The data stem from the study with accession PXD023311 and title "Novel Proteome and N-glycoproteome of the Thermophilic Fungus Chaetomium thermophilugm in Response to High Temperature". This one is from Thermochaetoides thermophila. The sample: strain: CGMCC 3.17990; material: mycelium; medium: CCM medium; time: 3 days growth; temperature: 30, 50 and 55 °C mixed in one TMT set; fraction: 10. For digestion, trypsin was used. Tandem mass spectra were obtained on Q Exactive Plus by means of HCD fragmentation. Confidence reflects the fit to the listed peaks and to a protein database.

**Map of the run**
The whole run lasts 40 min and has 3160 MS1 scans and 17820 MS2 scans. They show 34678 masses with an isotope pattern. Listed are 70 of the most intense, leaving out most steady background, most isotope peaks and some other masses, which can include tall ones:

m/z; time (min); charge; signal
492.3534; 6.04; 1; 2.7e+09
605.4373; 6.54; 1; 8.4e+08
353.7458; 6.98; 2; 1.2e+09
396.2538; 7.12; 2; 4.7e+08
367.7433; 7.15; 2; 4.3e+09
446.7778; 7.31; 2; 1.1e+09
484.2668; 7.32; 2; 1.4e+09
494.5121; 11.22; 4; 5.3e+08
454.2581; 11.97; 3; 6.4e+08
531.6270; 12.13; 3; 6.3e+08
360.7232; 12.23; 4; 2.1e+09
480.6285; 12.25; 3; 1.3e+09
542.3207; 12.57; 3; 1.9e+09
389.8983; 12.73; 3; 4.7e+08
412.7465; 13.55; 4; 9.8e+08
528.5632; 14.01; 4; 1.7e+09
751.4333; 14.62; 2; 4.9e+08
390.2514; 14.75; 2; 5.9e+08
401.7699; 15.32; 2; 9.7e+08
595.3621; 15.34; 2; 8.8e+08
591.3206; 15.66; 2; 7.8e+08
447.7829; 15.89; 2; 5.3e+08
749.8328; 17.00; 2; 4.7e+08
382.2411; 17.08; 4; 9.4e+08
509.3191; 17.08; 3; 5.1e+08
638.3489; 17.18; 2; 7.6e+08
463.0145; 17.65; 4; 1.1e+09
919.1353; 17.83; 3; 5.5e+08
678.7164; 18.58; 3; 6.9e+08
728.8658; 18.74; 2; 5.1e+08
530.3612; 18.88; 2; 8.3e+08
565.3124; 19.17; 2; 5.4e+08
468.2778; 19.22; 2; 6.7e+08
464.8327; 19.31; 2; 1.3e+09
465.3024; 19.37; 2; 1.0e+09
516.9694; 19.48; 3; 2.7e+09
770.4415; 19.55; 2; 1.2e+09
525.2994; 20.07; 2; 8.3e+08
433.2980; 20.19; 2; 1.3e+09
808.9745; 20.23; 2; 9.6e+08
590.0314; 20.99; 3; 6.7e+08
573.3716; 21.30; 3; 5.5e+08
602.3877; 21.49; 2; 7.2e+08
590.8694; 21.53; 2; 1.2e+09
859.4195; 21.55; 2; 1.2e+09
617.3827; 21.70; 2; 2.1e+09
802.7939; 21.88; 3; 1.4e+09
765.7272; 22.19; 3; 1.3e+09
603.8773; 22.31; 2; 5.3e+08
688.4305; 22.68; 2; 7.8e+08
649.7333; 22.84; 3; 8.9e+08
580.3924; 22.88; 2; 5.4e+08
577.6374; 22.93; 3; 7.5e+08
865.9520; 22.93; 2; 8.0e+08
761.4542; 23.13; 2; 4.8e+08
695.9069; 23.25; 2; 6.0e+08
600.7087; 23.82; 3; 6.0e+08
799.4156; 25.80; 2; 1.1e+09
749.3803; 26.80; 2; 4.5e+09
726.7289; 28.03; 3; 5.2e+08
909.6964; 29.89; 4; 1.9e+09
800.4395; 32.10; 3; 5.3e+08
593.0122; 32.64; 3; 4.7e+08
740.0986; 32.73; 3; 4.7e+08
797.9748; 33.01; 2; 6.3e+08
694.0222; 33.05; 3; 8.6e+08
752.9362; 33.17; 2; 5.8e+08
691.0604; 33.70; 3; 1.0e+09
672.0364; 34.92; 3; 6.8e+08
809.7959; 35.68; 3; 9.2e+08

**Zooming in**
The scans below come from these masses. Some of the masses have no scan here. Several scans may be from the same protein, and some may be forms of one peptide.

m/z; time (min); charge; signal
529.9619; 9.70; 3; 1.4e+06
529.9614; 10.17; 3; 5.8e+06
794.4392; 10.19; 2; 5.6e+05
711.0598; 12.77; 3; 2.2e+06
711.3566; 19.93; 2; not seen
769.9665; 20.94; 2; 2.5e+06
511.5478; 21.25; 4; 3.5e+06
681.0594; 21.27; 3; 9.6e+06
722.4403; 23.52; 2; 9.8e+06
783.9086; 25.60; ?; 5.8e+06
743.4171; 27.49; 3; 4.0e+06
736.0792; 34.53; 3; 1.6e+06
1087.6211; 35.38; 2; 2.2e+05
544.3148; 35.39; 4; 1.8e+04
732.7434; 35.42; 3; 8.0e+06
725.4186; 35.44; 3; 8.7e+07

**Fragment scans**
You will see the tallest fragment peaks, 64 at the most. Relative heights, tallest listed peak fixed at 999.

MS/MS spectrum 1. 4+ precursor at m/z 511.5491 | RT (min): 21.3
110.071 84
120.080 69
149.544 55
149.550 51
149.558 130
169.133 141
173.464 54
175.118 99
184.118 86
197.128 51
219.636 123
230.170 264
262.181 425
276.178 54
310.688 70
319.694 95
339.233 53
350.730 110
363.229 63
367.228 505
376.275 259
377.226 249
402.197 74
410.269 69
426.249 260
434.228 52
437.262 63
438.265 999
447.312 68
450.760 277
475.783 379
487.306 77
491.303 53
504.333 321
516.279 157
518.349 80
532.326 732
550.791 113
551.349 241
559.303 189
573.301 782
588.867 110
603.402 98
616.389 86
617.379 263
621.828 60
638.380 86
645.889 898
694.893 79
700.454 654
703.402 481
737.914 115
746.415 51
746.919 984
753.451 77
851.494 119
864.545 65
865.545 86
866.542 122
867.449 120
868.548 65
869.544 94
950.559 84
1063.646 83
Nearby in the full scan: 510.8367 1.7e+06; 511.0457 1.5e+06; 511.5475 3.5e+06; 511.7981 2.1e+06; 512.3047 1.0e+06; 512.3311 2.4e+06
Putative peptide: [+229.1629]-VVSTHFMNPVPVQK[+229.1629] at M+2
Posterior probability: 0.99
Source protein: 3-hydroxybutyryl-CoA dehydrogenase-like protein (CTHT_0029120, G0S824, Chaetomium thermophilum)
Peak annotations:
mz,ion
110.07,Imm-H
120.08,Imm-F
230.17,intact tag
350.73,y4++
376.28,y1
377.23,b5++
450.76,b6++
487.31,y2-NH3
504.33,y2
516.28,b7++
573.30,b8++
603.40,y3
616.39,b4
621.83,b9++
700.45,y4
753.45,b5

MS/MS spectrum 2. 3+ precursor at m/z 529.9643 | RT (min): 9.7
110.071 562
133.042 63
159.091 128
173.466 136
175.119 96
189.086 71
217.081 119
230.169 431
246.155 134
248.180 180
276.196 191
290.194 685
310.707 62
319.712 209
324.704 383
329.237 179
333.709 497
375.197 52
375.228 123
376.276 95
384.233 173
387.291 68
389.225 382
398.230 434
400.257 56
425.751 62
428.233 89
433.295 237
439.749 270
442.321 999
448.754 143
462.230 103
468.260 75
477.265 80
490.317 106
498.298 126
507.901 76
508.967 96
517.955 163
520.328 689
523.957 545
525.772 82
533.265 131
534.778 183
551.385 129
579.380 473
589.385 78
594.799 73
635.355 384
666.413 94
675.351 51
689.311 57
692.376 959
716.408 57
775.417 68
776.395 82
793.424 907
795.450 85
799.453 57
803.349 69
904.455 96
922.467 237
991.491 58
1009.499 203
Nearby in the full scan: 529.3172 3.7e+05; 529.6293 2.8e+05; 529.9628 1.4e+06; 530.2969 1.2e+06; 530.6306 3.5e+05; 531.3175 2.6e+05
Putative peptide: unassigned

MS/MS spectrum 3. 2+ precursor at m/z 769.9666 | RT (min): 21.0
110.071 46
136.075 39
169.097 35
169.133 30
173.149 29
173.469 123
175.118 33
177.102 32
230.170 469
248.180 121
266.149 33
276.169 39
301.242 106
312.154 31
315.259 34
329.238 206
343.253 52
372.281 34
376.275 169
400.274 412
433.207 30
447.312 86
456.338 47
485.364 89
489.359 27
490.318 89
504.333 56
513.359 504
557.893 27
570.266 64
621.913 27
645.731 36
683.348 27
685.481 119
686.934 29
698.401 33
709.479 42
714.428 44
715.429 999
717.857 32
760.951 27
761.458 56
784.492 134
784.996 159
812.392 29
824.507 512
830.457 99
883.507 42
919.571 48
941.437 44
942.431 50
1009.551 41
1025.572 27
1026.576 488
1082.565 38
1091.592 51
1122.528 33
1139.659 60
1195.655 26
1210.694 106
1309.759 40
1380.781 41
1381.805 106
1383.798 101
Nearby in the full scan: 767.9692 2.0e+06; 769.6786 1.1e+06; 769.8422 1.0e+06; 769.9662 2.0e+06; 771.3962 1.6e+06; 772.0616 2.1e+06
Putative peptide: [+229.1629]-VALPVDPQNK[+229.1629]
Posterior probability: 0.99
Source protein: Aminoglycoside phosphotransferase domain-containing protein (CTHT_0039690, G0S4C5, Chaetomium thermophilum)
Peak annotations:
mz,ion
230.17,intact tag
301.24,a1
312.15,int(PVD)
329.24,b1
372.28,a2
376.28,y1
400.27,b2
485.36,a3
490.32,y2
513.36,b3
698.40,y4-NH3
709.48,b5
715.43,y4
761.46,parent-NH3++
824.51,b6
830.46,y5
1009.55,y7-NH3
1026.58,y7
1139.66,y8
1210.69,y9

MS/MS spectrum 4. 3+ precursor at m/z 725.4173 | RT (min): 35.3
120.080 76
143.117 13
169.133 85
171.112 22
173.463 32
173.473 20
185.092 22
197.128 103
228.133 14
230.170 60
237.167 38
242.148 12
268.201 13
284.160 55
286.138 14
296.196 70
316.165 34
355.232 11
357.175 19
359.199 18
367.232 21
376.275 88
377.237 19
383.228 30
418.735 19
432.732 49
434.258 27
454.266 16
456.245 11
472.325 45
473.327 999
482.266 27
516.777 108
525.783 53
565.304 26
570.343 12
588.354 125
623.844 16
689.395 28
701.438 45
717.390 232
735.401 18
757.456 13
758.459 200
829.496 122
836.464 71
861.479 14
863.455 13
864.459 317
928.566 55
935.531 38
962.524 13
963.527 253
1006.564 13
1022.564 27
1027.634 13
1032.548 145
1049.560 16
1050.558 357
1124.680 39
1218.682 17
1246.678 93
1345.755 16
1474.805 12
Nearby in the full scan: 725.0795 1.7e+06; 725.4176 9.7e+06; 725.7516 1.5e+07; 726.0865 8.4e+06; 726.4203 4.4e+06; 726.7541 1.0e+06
Putative peptide: [+229.1629]-FGPWFVSPVVAGLDPK[+229.1629]
Posterior probability: 0.99
Source protein: Proteasome subunit beta (CTHT_0054190, G0SBN3, Chaetomium thermophilum)
Peak annotations:
mz,ion
120.08,Imm-F
143.12,int(VA-CO)
169.13,int(PV-CO)
171.11,int(VA)
185.09,int(SP)
197.13,int(PV)
228.13,int(VAG)
230.17,intact tag
237.17,y2++
242.15,int(AGL)
284.16,int(VSP)
286.14,int(GLD)
296.20,int(PVV)
357.18,int(AGLD)
367.23,int(PVVA)
376.28,y1
377.24,b1
383.23,int(VSPV)
434.26,b2
473.33,y2
570.34,y3-H2O
588.35,y3
689.40,a4
701.44,y4
717.39,b4
758.46,y5
829.50,y6
836.46,a5
864.46,b5
928.57,y7
935.53,a6
963.53,b6
1022.56,a7
1027.63,y8
1032.55,b7-H2O
1050.56,b7
1124.68,y9
1218.68,a9
1246.68,b9
1345.76,b10

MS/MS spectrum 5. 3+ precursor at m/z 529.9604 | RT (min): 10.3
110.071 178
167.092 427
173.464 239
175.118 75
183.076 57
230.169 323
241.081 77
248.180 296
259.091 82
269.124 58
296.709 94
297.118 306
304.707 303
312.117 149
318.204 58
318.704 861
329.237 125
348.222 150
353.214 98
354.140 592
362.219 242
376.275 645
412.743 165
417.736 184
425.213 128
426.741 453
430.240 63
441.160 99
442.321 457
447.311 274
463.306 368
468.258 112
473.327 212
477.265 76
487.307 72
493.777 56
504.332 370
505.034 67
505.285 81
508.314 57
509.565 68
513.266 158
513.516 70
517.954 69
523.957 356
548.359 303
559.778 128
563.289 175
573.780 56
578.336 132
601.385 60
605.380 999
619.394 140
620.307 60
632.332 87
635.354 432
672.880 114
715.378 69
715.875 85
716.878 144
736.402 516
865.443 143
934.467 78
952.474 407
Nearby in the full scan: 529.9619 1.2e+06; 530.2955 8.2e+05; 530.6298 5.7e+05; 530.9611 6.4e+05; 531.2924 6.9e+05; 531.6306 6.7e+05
Putative peptide: [+229.1629]-VLH[+57.0215]SETGDSK[+229.1629]
Posterior probability: 0.90
Source protein: 3-hydroxybutyryl-CoA dehydrogenase-like protein (CTHT_0029120, G0S824, Chaetomium thermophilum)
Peak annotations:
mz,ion
110.07,Imm-H
230.17,intact tag
318.70,b3++
329.24,b1
353.21,b4-H2O++
362.22,b4++
376.28,y1
417.74,b5-H2O++
426.74,b5++
442.32,b2
463.31,y2
468.26,b6-H2O++
477.27,b6++
523.96,parent-H2O+++
563.29,b8++
573.78,y8++
578.34,y3
635.35,y4
736.40,y5
865.44,y6
934.47,y7-H2O
952.47,y7

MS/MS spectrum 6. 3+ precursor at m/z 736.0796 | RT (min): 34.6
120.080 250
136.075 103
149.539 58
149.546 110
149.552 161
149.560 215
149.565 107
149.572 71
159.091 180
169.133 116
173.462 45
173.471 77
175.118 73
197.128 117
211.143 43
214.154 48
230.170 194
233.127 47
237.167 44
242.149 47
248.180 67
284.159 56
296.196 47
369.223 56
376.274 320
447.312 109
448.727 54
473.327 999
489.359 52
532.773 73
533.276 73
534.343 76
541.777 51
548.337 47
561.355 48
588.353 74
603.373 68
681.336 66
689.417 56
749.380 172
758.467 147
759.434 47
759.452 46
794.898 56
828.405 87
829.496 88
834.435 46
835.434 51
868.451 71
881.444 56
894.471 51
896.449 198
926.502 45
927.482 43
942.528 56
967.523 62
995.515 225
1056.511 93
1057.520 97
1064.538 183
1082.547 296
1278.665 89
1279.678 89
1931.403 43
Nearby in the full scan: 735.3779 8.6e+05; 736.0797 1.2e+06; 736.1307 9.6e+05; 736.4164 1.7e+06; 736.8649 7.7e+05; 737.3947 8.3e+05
Relative to scan 4, the neutral mass is about 31.99 Da heavier. Recurring here: that scan's y1, y2, y2++, y3 and y6. Moved by the same mass: scan 4's b4 to 749.38, b5 to 896.45, b6 to 995.52, b7 to 1082.55, b9 to 1278.67.
Putative peptide: [+229.1629]-FGPW[+31.9898]FVSPVVAGLDPK[+229.1629]
Posterior probability: 0.85
Source protein: Proteasome subunit beta (CTHT_0054190, G0SBN3, Chaetomium thermophilum)
Peak annotations:
mz,ion
120.08,Imm-F
159.09,Imm-W
169.13,int(PV-CO)
197.13,int(PV)
230.17,intact tag
237.17,y2++
242.15,int(AGL)
284.16,int(VSP)
296.20,int(PVV)
376.27,y1
473.33,y2
588.35,y3
749.38,b4
829.50,y6
868.45,a5
896.45,b5
967.52,a6
995.52,b6
1064.54,b7-H2O
1082.55,b7
1278.67,b9
1279.68,b9 iso1

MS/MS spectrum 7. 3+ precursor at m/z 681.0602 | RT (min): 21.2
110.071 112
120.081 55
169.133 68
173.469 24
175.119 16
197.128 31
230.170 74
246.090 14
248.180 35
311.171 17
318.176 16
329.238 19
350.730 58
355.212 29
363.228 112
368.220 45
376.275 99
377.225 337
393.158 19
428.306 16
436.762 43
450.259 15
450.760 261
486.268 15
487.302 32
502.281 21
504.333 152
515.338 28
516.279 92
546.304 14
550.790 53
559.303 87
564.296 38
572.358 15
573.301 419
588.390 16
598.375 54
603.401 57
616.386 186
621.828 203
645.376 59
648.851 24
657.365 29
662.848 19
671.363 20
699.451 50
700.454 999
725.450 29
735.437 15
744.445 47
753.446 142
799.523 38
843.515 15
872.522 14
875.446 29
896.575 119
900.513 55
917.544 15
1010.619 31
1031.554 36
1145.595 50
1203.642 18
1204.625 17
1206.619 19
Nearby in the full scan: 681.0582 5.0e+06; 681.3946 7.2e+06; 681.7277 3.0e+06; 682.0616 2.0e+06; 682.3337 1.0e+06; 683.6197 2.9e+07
Putative peptide: [+229.1629]-VVSTHFMNPVPVQK[+229.1629]
Posterior probability: 0.99
Source protein: 3-hydroxybutyryl-CoA dehydrogenase-like protein (CTHT_0029120, G0S824, Chaetomium thermophilum)
Peak annotations:
mz,ion
110.07,Imm-H
120.08,Imm-F
169.13,int(PV-CO)
197.13,int(PV)
230.17,intact tag
246.09,int(MN)
311.17,int(NPV)
329.24,b1
350.73,y4++
368.22,b5-H2O++
376.28,y1
377.23,b5++
393.16,int(FMN)
428.31,b2
450.76,b6++
487.30,y2-NH3
504.33,y2
515.34,b3
516.28,b7++
564.30,b8-H2O++
573.30,b8++
588.39,a4
598.38,b4-H2O
603.40,y3
616.39,b4
621.83,b9++
662.85,b10-NH3++
671.36,b10++
700.45,y4
725.45,a5
735.44,b5-H2O
753.45,b5
799.52,y5
872.52,a6
896.58,y6
900.51,b6
1010.62,y7
1031.55,b7
1145.60,b8

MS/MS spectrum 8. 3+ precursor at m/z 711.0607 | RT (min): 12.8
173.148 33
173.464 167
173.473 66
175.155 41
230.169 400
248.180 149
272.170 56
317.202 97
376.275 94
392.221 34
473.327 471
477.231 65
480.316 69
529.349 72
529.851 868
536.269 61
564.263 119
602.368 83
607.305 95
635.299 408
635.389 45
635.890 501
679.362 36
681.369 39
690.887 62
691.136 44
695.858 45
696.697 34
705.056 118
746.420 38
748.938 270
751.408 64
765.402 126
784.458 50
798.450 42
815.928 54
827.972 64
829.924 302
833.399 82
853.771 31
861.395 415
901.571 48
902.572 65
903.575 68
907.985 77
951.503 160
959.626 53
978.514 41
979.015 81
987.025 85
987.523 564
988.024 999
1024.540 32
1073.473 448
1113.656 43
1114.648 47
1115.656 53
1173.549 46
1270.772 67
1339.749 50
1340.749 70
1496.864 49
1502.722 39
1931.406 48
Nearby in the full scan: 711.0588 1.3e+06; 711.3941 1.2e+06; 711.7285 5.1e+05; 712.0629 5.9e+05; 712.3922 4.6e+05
Putative peptide: [+229.1629]-SC[+57.0215]SAPEPDVK[+229.1629]EPK[+229.1629]
Posterior probability: 0.99
Source protein: Uncharacterized protein (CTHT_0054260, G0SBP0, Chaetomium thermophilum)
Peak annotations:
mz,ion
230.17,intact tag
317.20,b1
376.28,y1
473.33,y2
477.23,b2
480.32,y4++
529.85,y5++
536.27,a3
564.26,b3
602.37,y3
607.31,a4
635.30,b4
635.89,y7++
705.06,parent-H2O+++
748.94,y9++
765.40,b10++
784.46,y10++
798.45,int(PDVK[+229.1629]E)
827.97,y11++
829.92,b11++
833.40,a6
861.40,b6
907.99,y12++
959.63,y4
1073.47,b8
1270.77,y7
1496.86,y9

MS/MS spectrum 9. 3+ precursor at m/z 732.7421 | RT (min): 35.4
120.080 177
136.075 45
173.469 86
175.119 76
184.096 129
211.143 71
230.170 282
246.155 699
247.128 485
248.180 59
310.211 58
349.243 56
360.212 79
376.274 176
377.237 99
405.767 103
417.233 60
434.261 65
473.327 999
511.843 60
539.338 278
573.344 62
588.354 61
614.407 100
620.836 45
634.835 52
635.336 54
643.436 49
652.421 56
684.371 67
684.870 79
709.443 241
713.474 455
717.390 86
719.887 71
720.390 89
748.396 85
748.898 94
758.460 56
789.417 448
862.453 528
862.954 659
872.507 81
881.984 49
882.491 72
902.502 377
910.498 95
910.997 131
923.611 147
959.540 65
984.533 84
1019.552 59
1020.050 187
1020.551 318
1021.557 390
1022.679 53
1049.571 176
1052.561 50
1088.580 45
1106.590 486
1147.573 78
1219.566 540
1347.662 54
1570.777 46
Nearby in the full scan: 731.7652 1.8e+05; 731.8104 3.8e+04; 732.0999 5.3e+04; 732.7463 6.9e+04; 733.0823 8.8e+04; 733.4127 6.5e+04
Putative peptide: unassigned

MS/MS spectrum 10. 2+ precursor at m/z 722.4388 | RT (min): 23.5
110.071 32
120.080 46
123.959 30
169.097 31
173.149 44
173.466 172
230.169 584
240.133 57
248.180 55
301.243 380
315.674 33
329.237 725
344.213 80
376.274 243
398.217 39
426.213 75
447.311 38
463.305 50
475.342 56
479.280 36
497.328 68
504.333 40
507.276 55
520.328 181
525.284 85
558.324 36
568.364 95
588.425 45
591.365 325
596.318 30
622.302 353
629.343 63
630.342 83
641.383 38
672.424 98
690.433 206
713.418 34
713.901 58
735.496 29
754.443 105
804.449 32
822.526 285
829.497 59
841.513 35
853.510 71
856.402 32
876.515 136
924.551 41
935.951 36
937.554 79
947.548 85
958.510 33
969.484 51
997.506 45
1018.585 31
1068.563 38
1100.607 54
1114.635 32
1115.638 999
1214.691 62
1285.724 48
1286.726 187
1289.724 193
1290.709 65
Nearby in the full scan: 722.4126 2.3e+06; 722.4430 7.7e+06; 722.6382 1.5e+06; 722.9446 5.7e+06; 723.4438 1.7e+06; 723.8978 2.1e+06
Putative peptide: [+229.1629]-VPAAWVAGSK[+229.1629]
Posterior probability: 0.99
Source protein: Long-chain-alcohol oxidase (CTHT_0018560, G0S2U9, Chaetomium thermophilum)
Peak annotations:
mz,ion
169.10,int(PA)
230.17,intact tag
240.13,int(PAA)
301.24,a1
329.24,b1
376.27,y1
426.21,int(PAAW)
463.31,y2
497.33,b3
520.33,y3
525.28,int(PAAWV)
558.32,y9++
568.36,b4
591.37,y4
596.32,int(PAAWVA)
672.42,y5-H2O
690.43,y5
754.44,b5
853.51,b6
876.52,y6
924.55,b7
947.55,y7
1018.59,y8
1115.64,y9

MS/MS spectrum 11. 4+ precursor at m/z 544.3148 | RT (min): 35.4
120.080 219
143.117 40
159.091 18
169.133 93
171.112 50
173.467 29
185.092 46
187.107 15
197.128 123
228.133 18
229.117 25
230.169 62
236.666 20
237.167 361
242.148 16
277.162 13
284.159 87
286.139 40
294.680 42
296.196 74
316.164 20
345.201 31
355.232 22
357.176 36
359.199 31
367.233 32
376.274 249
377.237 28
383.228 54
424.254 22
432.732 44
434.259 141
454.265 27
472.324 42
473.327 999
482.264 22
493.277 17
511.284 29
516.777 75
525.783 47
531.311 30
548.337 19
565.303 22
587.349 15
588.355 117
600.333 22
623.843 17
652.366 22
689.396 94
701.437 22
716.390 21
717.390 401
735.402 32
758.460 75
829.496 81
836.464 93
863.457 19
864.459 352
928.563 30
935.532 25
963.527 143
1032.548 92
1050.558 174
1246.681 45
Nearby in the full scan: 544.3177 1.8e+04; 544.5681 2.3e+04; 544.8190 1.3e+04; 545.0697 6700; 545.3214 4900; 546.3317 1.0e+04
Same neutral mass as scan 4, in a different charge state and at about the same time. Shared peaks include that scan's y1, y2, y2++, y3, y4, y5, y6 and y7.
Putative peptide: [+229.1629]-FGPWFVSPVVAGLDPK[+229.1629]
Posterior probability: 0.99
Source protein: Proteasome subunit beta (CTHT_0054190, G0SBN3, Chaetomium thermophilum)
Peak annotations:
mz,ion
120.08,Imm-F
143.12,int(VA-CO)
159.09,Imm-W
169.13,int(PV-CO)
171.11,int(VA)
185.09,int(SP)
187.11,int(VS)
197.13,int(PV)
228.13,int(VAG)
229.12,int(LD)
230.17,intact tag
237.17,y2++
242.15,int(AGL)
284.16,int(VSP)
286.14,int(GLD)
294.68,y3++
296.20,int(PVV)
357.18,int(AGLD)
367.23,int(PVVA)
376.27,y1
377.24,b1
383.23,int(VSPV)
424.25,int(PVVAG)
434.26,b2
473.33,y2
531.31,b3
588.36,y3
689.40,a4
701.44,y4
717.39,b4
758.46,y5
829.50,y6
836.46,a5
864.46,b5
928.56,y7
935.53,a6
963.53,b6
1032.55,b7-H2O
1050.56,b7
1246.68,b9

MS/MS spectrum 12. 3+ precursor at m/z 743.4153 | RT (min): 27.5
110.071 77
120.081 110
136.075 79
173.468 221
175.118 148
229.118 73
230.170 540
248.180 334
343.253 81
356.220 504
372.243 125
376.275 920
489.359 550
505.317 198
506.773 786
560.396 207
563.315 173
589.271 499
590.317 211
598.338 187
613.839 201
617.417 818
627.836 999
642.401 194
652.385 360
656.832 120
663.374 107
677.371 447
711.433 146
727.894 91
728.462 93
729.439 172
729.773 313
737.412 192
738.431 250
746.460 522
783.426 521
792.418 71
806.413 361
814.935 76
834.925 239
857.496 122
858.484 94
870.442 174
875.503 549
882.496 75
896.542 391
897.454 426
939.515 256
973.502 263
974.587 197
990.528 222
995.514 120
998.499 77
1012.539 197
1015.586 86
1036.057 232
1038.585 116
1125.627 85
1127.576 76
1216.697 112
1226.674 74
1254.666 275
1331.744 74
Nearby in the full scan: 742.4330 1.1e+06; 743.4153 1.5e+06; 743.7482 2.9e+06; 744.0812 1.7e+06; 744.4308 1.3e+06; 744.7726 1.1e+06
Putative peptide: [+229.1629]-LRPDWDLEVEEGALK[+229.1629]
Posterior probability: 0.99
Source protein: Aminoglycoside phosphotransferase domain-containing protein (CTHT_0039690, G0S4C5, Chaetomium thermophilum)
Peak annotations:
mz,ion
229.12,int(DL)
230.17,intact tag
343.25,b1
356.22,b4++
376.28,y1
489.36,y2
506.77,b6++
560.40,y3
563.32,b7++
617.42,y4
627.84,b8++
677.37,b9++
711.43,b4
729.44,y5-NH3
737.41,parent-H2O+++
746.46,y5
806.41,b11++
834.93,b12++
857.50,y6-H2O
870.44,b13++
875.50,y6
995.51,b6-NH3
1012.54,b6
1125.63,b7
1216.70,y9
1226.67,a8
1254.67,b8

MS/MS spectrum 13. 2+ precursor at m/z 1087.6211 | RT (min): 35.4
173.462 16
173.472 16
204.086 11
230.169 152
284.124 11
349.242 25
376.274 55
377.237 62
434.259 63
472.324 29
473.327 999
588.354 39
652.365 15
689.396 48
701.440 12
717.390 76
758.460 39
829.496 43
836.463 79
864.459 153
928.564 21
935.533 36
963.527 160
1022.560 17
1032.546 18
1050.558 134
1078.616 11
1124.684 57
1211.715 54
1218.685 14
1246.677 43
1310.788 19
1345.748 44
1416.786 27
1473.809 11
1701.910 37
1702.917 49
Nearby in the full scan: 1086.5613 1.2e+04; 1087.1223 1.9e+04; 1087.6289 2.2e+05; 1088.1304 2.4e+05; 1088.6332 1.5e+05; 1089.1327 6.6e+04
Same neutral mass as scan 4, in a different charge state and at about the same time. Recurring here: that scan's y1, y2, y3, y4, y5, y6, y7 and y9.
Putative peptide: [+229.1629]-FGPWFVSPVVAGLDPK[+229.1629]
Posterior probability: 0.99
Source protein: Proteasome subunit beta (CTHT_0054190, G0SBN3, Chaetomium thermophilum)
Peak annotations:
mz,ion
230.17,intact tag
349.24,a1
376.27,y1
377.24,b1
434.26,b2
473.33,y2
588.35,y3
689.40,a4
701.44,y4
717.39,b4
758.46,y5
829.50,y6
836.46,a5
864.46,b5
928.56,y7
935.53,a6
963.53,b6
1022.56,a7
1032.55,b7-H2O
1050.56,b7
1078.62,parent-H2O++
1124.68,y9
1211.72,y10
1218.69,a9
1246.68,b9
1310.79,y11
1345.75,b10
1416.79,b11
1473.81,b12
1701.91,b14
1702.92,b14 iso1

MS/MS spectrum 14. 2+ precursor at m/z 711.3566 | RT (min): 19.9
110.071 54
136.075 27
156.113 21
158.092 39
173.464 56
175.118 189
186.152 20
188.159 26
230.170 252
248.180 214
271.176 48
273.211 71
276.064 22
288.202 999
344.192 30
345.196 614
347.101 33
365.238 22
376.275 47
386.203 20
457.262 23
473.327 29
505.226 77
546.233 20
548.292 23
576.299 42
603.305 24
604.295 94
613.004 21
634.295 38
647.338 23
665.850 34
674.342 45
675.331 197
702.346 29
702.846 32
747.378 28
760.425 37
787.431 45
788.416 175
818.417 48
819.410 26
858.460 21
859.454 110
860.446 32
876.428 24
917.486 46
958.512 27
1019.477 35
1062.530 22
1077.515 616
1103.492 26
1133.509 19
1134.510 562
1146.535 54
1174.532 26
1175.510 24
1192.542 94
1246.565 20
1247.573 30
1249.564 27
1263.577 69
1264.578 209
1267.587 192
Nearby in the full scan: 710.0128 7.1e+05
Putative peptide: [+229.1629]-N[+0.9840]C[+57.0215]VAIAC[+57.0215]DLR
Posterior probability: 0.99
Source protein: Proteasome subunit beta (CTHT_0054190, G0SBN3, Chaetomium thermophilum)
Peak annotations:
mz,ion
158.09,y1-NH3
175.12,y1
230.17,intact tag
271.18,y2-NH3
276.06,int(C[+57.0215]D)
288.20,y2
345.20,b1
347.10,int(AC[+57.0215]D)
386.20,y3-NH3
505.23,b2
546.23,y4-NH3
576.30,a3
604.30,b3
634.30,y5
647.34,a4
675.33,b4
702.35,parent-H2O++
702.85,parent-NH3++
747.38,y6
760.43,a5
788.42,b5
818.42,y7
859.45,b6
917.49,y8
1019.48,b7
1077.52,y9
1134.51,b8

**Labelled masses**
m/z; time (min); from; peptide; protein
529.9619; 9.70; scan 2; unassigned; -
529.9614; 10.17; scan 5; [+229.1629]-VLH[+57.0215]SETGDSK[+229.1629]; 3-hydroxybutyryl-CoA dehydrogenase-like protein (G0S824)
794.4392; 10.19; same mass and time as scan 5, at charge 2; [+229.1629]-VLH[+57.0215]SETGDSK[+229.1629]; 3-hydroxybutyryl-CoA dehydrogenase-like protein (G0S824)
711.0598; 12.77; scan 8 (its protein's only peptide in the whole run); [+229.1629]-SC[+57.0215]SAPEPDVK[+229.1629]EPK[+229.1629]; Uncharacterized protein (G0SBP0) (rests on one peptide)
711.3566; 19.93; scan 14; [+229.1629]-N[+0.9840]C[+57.0215]VAIAC[+57.0215]DLR; Proteasome subunit beta (G0SBN3)
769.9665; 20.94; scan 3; [+229.1629]-VALPVDPQNK[+229.1629]; Aminoglycoside phosphotransferase domain-containing protein (G0S4C5)
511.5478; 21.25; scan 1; [+229.1629]-VVSTHFMNPVPVQK[+229.1629] at M+2; 3-hydroxybutyryl-CoA dehydrogenase-like protein (G0S824)
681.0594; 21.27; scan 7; [+229.1629]-VVSTHFMNPVPVQK[+229.1629]; 3-hydroxybutyryl-CoA dehydrogenase-like protein (G0S824)
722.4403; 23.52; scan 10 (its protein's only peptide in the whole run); [+229.1629]-VPAAWVAGSK[+229.1629]; Long-chain-alcohol oxidase (G0S2U9) (rests on one peptide)
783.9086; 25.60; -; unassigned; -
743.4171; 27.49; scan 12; [+229.1629]-LRPDWDLEVEEGALK[+229.1629]; Aminoglycoside phosphotransferase domain-containing protein (G0S4C5)
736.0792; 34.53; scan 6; [+229.1629]-FGPW[+31.9898]FVSPVVAGLDPK[+229.1629]; Proteasome subunit beta (G0SBN3)
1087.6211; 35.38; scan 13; [+229.1629]-FGPWFVSPVVAGLDPK[+229.1629]; Proteasome subunit beta (G0SBN3)
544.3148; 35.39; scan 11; [+229.1629]-FGPWFVSPVVAGLDPK[+229.1629]; Proteasome subunit beta (G0SBN3)
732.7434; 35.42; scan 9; unassigned; -
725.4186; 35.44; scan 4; [+229.1629]-FGPWFVSPVVAGLDPK[+229.1629]; Proteasome subunit beta (G0SBN3)

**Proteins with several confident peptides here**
- Scans 1, 5 and 7: 2 peptides of 3-hydroxybutyryl-CoA dehydrogenase-like protein (CTHT_0029120, G0S824, Chaetomium thermophilum). These scans cover residues 171-184 and 281-290 of its 318 residues.
- Scans 3 and 12: 2 peptides of Aminoglycoside phosphotransferase domain-containing protein (CTHT_0039690, G0S4C5, Chaetomium thermophilum). These scans cover residues 78-87 and 414-428 of its 488 residues.
- Scans 4, 6, 11, 13 and 14: 2 peptides of Proteasome subunit beta (CTHT_0054190, G0SBN3, Chaetomium thermophilum). These scans cover residues 19-28 and 101-116 of its 206 residues.